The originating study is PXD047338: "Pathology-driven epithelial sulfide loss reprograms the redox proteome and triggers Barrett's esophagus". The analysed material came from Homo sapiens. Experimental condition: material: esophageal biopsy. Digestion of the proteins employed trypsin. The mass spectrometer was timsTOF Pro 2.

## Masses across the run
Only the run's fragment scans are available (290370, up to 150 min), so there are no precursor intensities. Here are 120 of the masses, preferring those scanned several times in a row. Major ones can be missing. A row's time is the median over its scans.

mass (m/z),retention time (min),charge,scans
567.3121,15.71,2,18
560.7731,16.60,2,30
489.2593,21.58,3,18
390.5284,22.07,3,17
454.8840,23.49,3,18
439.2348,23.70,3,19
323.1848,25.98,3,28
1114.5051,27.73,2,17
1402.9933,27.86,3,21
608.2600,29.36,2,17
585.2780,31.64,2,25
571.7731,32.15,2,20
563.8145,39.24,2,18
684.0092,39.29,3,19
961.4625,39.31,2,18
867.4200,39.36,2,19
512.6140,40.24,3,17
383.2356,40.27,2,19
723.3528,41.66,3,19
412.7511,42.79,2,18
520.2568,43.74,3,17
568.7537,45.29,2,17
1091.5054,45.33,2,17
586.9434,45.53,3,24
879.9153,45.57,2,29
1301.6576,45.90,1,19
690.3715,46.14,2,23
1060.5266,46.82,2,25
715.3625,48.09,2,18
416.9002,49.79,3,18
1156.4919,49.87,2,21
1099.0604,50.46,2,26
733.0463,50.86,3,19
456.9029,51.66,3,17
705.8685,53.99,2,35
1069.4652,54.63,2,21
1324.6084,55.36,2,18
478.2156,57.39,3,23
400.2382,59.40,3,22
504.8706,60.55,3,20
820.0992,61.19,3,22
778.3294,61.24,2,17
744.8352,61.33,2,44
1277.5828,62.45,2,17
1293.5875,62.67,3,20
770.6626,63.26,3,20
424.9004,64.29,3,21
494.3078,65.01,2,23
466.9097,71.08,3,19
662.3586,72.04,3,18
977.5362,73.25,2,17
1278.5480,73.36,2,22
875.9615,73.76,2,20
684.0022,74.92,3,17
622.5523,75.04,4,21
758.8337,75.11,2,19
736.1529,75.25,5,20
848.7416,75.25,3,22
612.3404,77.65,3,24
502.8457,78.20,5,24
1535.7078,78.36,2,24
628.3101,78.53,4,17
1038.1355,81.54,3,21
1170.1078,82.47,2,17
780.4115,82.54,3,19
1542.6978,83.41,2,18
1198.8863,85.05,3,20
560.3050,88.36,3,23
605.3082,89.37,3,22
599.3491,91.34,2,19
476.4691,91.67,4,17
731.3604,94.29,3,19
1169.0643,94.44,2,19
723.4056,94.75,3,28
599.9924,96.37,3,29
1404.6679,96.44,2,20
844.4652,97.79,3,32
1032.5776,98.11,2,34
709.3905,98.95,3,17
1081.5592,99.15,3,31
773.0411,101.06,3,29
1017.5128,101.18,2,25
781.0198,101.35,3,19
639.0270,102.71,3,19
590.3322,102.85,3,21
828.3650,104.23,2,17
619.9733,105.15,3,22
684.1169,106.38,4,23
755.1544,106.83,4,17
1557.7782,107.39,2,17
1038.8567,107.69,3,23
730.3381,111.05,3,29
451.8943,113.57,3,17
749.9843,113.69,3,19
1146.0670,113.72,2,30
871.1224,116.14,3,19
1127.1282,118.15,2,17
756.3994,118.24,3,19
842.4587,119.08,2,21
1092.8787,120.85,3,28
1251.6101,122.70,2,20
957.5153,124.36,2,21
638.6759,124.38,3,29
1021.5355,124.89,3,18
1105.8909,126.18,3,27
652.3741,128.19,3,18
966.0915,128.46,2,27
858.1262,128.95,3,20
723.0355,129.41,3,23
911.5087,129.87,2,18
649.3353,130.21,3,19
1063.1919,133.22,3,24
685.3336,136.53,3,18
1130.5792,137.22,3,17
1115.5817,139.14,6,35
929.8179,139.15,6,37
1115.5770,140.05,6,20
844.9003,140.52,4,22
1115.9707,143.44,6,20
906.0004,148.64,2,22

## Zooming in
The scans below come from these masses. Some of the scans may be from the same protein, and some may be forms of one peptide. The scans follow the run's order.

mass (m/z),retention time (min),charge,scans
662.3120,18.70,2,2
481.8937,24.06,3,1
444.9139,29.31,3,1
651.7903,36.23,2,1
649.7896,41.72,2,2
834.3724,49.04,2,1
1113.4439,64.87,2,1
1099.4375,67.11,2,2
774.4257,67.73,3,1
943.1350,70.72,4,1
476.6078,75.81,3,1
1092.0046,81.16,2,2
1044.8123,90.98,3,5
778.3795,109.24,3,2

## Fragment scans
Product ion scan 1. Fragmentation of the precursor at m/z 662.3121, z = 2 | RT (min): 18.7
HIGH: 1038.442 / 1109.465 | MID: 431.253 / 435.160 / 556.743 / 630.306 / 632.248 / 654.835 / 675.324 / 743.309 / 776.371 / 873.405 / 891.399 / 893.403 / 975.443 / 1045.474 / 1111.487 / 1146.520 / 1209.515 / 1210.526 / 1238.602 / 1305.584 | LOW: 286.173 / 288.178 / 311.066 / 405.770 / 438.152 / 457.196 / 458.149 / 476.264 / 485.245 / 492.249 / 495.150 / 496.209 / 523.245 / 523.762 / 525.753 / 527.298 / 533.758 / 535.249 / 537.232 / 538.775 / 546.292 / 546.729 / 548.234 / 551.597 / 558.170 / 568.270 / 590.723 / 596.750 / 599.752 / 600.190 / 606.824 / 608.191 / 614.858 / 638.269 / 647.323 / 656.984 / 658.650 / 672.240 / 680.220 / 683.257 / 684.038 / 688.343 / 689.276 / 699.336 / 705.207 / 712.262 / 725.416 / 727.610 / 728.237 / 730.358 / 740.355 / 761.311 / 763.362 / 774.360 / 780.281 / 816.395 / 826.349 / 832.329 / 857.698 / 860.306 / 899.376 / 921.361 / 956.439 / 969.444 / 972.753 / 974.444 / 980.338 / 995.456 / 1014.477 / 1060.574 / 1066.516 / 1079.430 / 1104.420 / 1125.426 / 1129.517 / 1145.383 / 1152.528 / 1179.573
Proposed sequence: ITAM[+15.9949]DTEDQGVK
P(correct): 99%
Identified fragments: b3 286.173 | y4 431.253 | y5 546.292 | y10-17^2 546.729 | b5 548.234 | y11-18^2 596.750 | prec-64^2 630.306 | y6 675.324 | y7 776.371 | y8 891.399 | y9 1038.442 | y10-64 1045.474 | y10 1109.465 | y11-64 1146.520 | y11 1210.526

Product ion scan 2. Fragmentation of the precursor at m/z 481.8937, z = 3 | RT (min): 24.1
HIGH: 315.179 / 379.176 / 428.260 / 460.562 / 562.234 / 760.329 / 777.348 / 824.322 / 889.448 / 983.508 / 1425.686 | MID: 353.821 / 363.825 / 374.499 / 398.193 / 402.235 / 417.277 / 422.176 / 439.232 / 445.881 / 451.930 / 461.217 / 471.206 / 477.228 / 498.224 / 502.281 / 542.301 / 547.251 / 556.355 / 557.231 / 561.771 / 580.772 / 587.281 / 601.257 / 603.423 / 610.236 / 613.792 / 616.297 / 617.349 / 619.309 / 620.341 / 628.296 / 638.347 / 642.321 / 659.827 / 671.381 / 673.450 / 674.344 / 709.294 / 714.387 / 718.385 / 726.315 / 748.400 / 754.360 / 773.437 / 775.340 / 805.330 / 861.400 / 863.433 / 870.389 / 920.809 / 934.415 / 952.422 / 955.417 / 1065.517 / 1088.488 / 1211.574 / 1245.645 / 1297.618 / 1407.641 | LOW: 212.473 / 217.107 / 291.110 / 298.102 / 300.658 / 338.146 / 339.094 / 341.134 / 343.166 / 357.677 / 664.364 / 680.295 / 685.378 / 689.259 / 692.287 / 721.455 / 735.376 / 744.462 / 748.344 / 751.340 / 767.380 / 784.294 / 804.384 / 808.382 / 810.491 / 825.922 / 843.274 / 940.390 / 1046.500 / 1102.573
Proposed sequence: M[+15.9949]REEFDKIGM[+15.9949]R
P(correct): 99%
Identified fragments: y3-64 315.179 | y3 379.176 | y4-64 428.260 | prec-64^3 460.562 | y5-64 556.355 | b9^2 561.771 | b4 562.234 | y6-64 671.381 | b5 709.294 | y6 735.376 | b6-64 760.329 | b6 824.322 | b7-18 934.415 | b7 952.422 | b8 1065.517

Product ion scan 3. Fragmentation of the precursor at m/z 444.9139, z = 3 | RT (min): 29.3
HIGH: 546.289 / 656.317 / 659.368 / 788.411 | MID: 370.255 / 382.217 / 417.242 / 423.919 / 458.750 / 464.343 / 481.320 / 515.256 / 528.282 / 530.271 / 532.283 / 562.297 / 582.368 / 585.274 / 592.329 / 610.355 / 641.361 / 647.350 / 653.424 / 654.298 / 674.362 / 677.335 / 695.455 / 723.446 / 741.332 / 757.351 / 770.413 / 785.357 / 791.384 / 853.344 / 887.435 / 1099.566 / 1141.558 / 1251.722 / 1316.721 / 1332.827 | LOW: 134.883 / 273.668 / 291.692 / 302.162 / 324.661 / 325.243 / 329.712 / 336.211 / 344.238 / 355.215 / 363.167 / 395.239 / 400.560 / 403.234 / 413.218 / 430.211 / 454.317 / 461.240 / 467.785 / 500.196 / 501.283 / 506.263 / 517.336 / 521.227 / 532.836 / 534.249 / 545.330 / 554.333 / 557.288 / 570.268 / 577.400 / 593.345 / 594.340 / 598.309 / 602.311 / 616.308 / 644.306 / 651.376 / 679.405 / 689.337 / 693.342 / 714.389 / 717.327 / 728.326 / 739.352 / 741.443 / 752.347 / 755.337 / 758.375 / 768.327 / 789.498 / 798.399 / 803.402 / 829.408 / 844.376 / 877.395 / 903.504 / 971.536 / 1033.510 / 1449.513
Proposed sequence: RLM[+15.9949]KELEEIR
P(correct): 99%
Identified fragments: y3 417.242 | b7^2 458.750 | b4-64 481.320 | y4-18 528.282 | y8^2 532.283 | b4 545.330 | y4 546.289 | y5-18 641.361 | y5 659.368 | b5 674.362 | b6-64 723.446 | b6-17 770.413 | y6 788.411

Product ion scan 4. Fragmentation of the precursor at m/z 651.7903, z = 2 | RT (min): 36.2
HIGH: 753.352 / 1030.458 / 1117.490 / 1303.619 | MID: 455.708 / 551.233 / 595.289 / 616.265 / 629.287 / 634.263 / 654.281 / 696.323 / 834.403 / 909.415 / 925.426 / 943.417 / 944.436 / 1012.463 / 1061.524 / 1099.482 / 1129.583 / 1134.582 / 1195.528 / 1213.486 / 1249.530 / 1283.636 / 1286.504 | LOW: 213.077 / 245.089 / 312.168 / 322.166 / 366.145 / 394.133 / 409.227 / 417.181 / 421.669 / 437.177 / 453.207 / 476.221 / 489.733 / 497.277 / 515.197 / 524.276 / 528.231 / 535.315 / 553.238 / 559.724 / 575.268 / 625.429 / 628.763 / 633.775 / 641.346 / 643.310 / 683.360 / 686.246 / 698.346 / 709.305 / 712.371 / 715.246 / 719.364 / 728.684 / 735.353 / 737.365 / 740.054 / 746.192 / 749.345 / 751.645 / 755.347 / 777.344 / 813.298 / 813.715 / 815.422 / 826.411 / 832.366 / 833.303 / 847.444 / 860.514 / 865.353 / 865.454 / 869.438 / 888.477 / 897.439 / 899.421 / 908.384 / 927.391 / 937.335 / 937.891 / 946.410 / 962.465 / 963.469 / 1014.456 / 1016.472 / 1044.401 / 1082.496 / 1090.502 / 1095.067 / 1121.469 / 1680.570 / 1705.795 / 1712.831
Proposed sequence: GQSSW[+3.9949]GTGESFR
P(correct): 90%
Identified fragments: y3 409.227 | y5 595.289 | y6 696.323 | y7-18 735.353 | y7 753.352 | y8-18 925.426 | y8 943.417 | y9-18 1012.463 | y9 1030.458 | y10-18 1099.482 | y10 1117.490

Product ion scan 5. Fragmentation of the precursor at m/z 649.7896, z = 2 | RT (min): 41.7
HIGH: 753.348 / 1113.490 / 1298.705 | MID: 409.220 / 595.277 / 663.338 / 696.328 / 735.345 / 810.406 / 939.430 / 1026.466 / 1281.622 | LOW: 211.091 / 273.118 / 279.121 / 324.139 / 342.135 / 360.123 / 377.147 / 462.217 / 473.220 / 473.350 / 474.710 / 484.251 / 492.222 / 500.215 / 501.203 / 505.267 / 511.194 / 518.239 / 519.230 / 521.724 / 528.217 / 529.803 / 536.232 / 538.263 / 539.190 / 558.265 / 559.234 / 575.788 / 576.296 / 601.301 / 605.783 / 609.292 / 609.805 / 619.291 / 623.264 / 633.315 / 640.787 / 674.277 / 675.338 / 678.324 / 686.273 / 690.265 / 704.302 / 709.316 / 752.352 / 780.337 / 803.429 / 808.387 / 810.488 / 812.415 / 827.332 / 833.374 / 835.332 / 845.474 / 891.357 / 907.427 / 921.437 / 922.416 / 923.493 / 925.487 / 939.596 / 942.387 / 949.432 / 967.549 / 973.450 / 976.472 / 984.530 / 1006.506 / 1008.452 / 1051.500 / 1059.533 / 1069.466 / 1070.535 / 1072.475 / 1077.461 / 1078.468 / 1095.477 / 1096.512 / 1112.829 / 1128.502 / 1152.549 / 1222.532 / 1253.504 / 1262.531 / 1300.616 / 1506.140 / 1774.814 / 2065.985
Compared with scan 4, the neutral mass is about 4.00 Da lighter. The peaks in common include scan 4's y3, y5, y6 and y7. Shifted by that mass: that scan's y8 to 939.430, y9 to 1026.466, y10 to 1113.490.
Proposed sequence: GQSSWGTGESFR
P(correct): 99%
Identified fragments: b3 273.118 | b4-18 342.135 | y3 409.220 | b5-18 528.217 | y4 538.263 | y5 595.277 | prec-18^2 640.787 | y6-18 678.324 | y6 696.328 | b7 704.302 | y7-18 735.345 | y7 753.348 | y8-18 921.437 | y8-17 922.416 | y8 939.430 | y9-18 1008.452 | y9 1026.466 | y10-18 1095.477 | y10 1113.490

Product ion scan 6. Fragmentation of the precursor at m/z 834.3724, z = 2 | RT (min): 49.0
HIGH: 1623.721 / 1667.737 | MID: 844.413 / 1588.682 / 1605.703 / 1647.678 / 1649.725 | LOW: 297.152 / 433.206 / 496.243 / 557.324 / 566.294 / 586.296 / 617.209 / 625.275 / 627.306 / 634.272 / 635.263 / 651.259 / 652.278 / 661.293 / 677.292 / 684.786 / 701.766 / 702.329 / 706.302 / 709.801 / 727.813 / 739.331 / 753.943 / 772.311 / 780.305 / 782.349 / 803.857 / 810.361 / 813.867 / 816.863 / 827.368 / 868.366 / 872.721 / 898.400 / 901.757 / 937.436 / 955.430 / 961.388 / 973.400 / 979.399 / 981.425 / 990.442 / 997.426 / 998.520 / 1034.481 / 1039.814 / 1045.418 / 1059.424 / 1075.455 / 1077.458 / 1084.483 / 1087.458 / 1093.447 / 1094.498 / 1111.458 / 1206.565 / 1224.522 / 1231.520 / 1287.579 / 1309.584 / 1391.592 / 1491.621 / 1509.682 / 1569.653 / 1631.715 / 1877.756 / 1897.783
Proposed sequence: NVTELNEPLSNEER and an aluminium ion in place of three protons (+23.958 Da), position not fixed by the fragments
P(correct): 40%
Other candidates: something else, 60%
Identified fragments: b3-18 297.152 | y3 433.206 | y5 634.272 | y11^2 677.292 | y12^2 727.813 | y7 844.413 | y8-18 979.399 | y8 997.426 | b9 1034.481 | y9-18 1093.447 | y9 1111.458 | y10 1224.522 | prec 1667.737

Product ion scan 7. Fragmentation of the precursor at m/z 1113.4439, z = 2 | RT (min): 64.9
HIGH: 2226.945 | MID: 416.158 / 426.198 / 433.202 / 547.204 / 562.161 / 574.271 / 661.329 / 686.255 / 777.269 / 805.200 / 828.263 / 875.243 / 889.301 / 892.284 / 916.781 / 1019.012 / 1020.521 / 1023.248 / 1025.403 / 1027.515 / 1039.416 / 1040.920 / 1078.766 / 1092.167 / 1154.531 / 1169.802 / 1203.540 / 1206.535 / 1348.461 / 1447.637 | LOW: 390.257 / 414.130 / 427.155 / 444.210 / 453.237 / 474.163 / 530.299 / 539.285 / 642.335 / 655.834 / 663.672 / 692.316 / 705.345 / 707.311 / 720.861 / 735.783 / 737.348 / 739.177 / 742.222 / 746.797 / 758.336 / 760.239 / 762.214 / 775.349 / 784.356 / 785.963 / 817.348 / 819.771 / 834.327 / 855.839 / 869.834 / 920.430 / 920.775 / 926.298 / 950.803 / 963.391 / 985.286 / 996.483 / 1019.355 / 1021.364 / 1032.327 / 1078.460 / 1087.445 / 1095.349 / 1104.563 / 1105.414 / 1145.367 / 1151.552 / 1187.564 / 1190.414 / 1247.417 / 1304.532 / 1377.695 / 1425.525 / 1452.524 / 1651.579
Proposed sequence: DNLTLW[+31.9898]TSDQQDDDGGEGNN
P(correct): 40%
Other candidates: something else, 60%
Identified fragments: b4-18 426.198 | b4 444.210 | b5-18 539.285 | y6 547.204 | b6-17 758.336 | y8-17 760.239 | b6 775.349 | y8 777.269 | y9-17 875.243 | y9 892.284 | b9 1078.460 | b10 1206.535 | y15-18 1651.579

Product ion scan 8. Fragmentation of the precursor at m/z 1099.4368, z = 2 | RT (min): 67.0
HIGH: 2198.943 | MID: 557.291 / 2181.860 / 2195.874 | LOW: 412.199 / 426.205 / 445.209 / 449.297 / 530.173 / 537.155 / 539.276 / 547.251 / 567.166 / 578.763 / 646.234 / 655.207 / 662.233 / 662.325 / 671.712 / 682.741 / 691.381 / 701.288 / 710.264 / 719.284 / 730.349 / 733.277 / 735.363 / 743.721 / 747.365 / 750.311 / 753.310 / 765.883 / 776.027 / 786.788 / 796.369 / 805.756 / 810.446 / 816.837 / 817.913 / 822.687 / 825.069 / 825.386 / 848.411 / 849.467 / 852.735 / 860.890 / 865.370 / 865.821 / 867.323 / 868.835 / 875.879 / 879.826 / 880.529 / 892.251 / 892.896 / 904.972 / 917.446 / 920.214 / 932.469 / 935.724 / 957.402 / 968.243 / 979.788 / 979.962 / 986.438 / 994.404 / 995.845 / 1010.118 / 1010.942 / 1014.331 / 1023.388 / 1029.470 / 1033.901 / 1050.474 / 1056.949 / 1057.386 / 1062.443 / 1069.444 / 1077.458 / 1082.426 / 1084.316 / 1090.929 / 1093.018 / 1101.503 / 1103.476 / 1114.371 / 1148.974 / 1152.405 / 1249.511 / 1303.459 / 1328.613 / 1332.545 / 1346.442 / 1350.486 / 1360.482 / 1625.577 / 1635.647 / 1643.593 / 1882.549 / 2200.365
Proposed sequence: DNLTLW[+3.9949]TSDQQDDDGGEGNN
P(correct): 40%
Other candidates: something else, 60%
Identified fragments: b5-18 539.276 | b5 557.291 | y7 662.233 | b6-17 730.349 | b6 747.365 | b7 848.411 | b8-18 917.446 | b9 1050.474 | prec-17^2 1090.929

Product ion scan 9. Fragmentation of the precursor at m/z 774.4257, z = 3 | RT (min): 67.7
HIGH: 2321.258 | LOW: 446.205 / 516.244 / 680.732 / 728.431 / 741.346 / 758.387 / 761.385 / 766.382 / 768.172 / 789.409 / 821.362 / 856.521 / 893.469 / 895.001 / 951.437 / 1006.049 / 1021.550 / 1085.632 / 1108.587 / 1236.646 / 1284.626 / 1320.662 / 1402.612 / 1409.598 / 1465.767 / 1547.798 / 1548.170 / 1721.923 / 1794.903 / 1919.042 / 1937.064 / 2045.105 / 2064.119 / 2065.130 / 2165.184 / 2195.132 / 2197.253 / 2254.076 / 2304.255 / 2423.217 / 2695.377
Proposed sequence: GVTQFGNKYIQQTKPLTLER
P(correct): 90%
Identified fragments: b5-17 516.244 | y6 728.431 | y7 856.521 | b16-18^2 893.469 | y15^2 895.001 | y9 1085.632 | b10 1108.587 | b11 1236.646 | b13 1465.767 | y16-17 1919.042 | y17 2064.119 | y17 isotope 2065.130 | y18 2165.184 | prec 2321.258

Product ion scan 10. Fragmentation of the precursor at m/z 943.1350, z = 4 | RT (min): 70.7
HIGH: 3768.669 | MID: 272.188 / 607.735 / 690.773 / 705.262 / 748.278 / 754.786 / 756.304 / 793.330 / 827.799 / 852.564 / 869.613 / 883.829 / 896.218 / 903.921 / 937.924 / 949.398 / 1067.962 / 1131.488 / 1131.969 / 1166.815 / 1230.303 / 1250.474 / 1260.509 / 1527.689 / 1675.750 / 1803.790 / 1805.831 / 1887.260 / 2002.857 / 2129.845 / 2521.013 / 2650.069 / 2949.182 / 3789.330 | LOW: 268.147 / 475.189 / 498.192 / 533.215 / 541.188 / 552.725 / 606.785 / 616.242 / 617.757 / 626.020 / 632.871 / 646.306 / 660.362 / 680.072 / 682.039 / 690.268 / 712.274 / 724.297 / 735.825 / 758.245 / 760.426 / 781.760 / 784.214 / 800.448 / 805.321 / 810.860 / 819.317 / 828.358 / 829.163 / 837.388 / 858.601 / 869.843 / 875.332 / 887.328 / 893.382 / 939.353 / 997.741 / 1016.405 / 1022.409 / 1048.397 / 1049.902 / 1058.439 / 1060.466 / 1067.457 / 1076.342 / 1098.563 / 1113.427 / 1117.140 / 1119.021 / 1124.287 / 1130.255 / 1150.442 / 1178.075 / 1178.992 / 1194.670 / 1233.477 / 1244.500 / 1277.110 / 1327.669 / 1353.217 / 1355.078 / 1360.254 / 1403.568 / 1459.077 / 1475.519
Proposed sequence: SSVM[+15.9949]RENEN[+0.9840]GEEEEEEAEFGEEDLFHQQGDPR
P(correct): 85%
Other candidates: something else, 15%
Identified fragments: b10-17^2 552.725 | y10^2 606.785 | b12^2 690.268 | y12^2 735.825 | b13^2 754.786 | b14^2 819.317 | y7 837.388 | b15-17^2 875.332 | b15^2 883.829 | y15-18^2 893.382 | y16^2 937.924 | b16-18^2 939.353 | b8 949.398 | b18^2 1048.397 | y18-17^2 1058.439 | b19-17^2 1113.427 | y28^3 1117.140 | y19^2 1131.488 | b20^2 1150.442 | b30^3 1166.815 | b11-17 1233.477 | b11 1250.474 | y21^2 1260.509 | y13 1527.689 | y15 1803.790

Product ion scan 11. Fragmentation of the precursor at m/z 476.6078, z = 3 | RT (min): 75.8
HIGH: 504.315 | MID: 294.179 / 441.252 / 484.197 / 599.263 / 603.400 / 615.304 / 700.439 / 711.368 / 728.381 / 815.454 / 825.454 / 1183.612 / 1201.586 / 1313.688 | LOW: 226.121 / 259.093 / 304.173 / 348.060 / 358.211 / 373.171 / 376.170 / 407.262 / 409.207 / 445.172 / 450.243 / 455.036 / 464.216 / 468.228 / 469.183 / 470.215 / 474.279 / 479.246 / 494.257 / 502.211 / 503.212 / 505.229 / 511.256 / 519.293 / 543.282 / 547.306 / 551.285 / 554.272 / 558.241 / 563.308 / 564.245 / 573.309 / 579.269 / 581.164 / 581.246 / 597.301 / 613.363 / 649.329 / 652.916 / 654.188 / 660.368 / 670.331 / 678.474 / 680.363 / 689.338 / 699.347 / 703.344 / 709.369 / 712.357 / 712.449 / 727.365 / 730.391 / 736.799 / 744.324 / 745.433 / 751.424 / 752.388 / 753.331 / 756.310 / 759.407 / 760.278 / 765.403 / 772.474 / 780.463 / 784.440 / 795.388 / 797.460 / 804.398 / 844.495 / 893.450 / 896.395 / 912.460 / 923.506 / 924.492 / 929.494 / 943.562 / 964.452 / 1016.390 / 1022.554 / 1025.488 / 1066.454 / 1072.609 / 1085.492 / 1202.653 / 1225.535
Proposed sequence: LLEEKDPVPLFK
P(correct): 99%
Identified fragments: y2 294.179 | internal-PLF 358.211 | internal-EKD 373.171 | y3 407.262 | internal-DPVP 409.207 | internal-EEKD 502.211 | y4 504.315 | b5 613.363 | y6 700.439 | b6-17 711.368 | b6 728.381 | y7-18 797.460 | y7 815.454 | b8 924.492 | y8 943.562 | y9 1072.609

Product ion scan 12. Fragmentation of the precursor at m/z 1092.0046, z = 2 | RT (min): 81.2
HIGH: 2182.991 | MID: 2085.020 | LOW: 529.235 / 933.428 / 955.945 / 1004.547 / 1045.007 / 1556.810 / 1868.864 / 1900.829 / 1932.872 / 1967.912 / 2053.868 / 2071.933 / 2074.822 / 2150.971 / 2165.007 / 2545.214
Proposed sequence: AGSPFS[+79.9663]PPPSSSSLTGEAAISR
P(correct): 50%
Other candidates: something else, 50%
Identified fragments: b6-98 529.235 | y10 1004.547 | y16 1556.810 | y19 1967.912 | prec 2182.991

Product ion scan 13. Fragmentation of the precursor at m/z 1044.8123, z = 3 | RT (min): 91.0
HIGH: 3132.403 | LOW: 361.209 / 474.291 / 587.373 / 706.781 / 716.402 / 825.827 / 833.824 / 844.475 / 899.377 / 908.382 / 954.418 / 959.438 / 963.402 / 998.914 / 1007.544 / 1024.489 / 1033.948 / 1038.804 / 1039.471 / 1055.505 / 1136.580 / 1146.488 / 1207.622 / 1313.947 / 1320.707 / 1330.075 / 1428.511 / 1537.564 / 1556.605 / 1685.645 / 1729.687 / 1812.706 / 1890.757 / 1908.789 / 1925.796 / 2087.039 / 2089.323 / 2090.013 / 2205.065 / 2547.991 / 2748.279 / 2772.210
Proposed sequence: EQEM[+15.9949]TEMRDVM[+31.9898]QQQLAEYQELLDVK
P(correct): 15%
Other candidates: EQEM[+15.9949]TEM[+31.9898]RDVMQQQLAEYQELLDVK, 10%; EQEMTEM[+31.9898]RDVM[+15.9949]QQQLAEYQELLDVK, 10%; something else, 65%
Identified fragments (top candidate): y3 361.209 | y4 474.291 | y5 587.373 | b13-18^2 833.824 | y7 844.475 | b15-18^2 954.418 | b15^2 963.402 | b16^2 998.914 | y8 1007.544 | prec-18^3 1038.804 | y9 1136.580 | y10 1207.622 | y11 1320.707 | b21^2 1330.075 | b12 1556.605 | b14 1812.706 | b15-17 1908.789 | b15 1925.796 | b22 2772.210 | prec 3132.403

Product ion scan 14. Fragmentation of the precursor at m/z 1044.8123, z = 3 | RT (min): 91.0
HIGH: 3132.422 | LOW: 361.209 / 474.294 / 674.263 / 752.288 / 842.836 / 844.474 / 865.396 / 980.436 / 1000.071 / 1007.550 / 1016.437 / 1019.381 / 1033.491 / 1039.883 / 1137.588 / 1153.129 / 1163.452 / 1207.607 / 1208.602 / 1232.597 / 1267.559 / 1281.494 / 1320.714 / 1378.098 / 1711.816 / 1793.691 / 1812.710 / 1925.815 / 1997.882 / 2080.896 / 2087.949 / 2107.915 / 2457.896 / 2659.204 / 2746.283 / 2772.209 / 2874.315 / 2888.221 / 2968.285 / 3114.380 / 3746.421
Proposed sequence: EQEM[+31.9898]TEMRDVM[+15.9949]QQQLAEYQELLDVK
P(correct): 20%
Other candidates: EQEMTEM[+31.9898]RDVM[+15.9949]QQQLAEYQELLDVK, 15%; something else, 65%
Identified fragments (top candidate): y3 361.209 | y4 474.294 | b13^2 842.836 | y7 844.474 | y8 1007.550 | y17^2 1033.491 | y10 1207.607 | y20-18^2 1232.597 | b10 1281.494 | y11 1320.714 | b22-17^2 1378.098 | b14 1812.710 | b15 1925.815 | b17-18 2107.915 | y22 2746.283 | b22 2772.209 | b24-18 2968.285 | prec 3132.422

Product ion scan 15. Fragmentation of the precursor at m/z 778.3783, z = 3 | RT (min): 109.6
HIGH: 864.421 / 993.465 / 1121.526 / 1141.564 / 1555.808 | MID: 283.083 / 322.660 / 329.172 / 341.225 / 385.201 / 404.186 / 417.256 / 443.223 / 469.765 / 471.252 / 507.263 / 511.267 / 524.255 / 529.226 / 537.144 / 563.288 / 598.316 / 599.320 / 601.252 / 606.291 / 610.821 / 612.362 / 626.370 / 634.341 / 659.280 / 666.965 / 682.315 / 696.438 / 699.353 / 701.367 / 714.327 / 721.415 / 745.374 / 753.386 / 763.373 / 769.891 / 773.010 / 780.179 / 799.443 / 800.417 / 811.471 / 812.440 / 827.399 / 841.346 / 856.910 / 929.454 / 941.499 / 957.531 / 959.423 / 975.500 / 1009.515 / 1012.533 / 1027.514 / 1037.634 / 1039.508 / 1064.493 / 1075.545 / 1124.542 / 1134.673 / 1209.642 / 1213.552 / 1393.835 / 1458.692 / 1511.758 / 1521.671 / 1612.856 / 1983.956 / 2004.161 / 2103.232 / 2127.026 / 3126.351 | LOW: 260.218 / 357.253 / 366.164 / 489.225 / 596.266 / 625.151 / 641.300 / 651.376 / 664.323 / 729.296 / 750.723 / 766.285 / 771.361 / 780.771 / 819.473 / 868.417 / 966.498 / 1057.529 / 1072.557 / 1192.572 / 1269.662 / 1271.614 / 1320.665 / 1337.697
Proposed sequence: VSLQALEAEAEAGAETEAM[+15.9949]LQR
P(correct): 99%
Identified fragments: y4 563.288 | b6 612.362 | y5 634.341 | y6-18 745.374 | y6 763.373 | y7-64 800.417 | b8 812.440 | y7 864.421 | b9 941.499 | y8 993.465 | b10 1012.533 | y10-64 1057.529 | y9 1064.493 | y10 1121.526 | b11-17 1124.542 | b11 1141.564 | y11 1192.572 | y14 1521.671

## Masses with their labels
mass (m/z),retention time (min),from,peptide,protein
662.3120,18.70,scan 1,ITAM[+15.9949]DTEDQGVK,RANBP3
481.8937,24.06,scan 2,M[+15.9949]REEFDKIGM[+15.9949]R,NUDT21
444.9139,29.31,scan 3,RLM[+15.9949]KELEEIR,UBE2L3 (or a close relative)
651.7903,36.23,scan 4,GQSSW[+3.9949]GTGESFR,LMNB2
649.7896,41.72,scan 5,GQSSWGTGESFR,LMNB2
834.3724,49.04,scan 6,NVTELNEPLSNEER + an aluminium ion in place of three protons (+23.958 Da) (site open) (only a guess),"YWHAG, if the peptide is right"
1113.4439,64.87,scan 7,DNLTLW[+31.9898]TSDQQDDDGGEGNN (only a guess),"YWHAG, if the peptide is right"
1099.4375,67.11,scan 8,DNLTLW[+3.9949]TSDQQDDDGGEGNN (only a guess),"YWHAG, if the peptide is right"
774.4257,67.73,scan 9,GVTQFGNKYIQQTKPLTLER,NUDT21
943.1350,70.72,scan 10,SSVM[+15.9949]RENEN[+0.9840]GEEEEEEAEFGEEDLFHQQGDPR,LMNB2
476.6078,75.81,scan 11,LLEEKDPVPLFK,MRPL28
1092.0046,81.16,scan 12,AGSPFS[+79.9663]PPPSSSSLTGEAAISR (uncertain),"PDLIM2, if the peptide is right"
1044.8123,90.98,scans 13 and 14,EQEM[+31.9898]TEMRDVM[+15.9949]QQQLAEYQELLDVK (only a guess),"LMNB2, if the peptide is right"
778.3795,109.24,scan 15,VSLQALEAEAEAGAETEAM[+15.9949]LQR,NHSL3

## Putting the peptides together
- Scans 2 and 9: 2 peptides of Cleavage and polyadenylation specificity factor subunit 5 (NUDT21, O43809). These scans cover residues 16-35 and 67-77 of its 227 residues.
- Scans 4, 5 and 10: 2 peptides of Lamin-B2 (LMNB2, Q03252). These scans cover residues 550-561 and 580-611 of its 620 residues. Scans 13 and 14 may belong here too.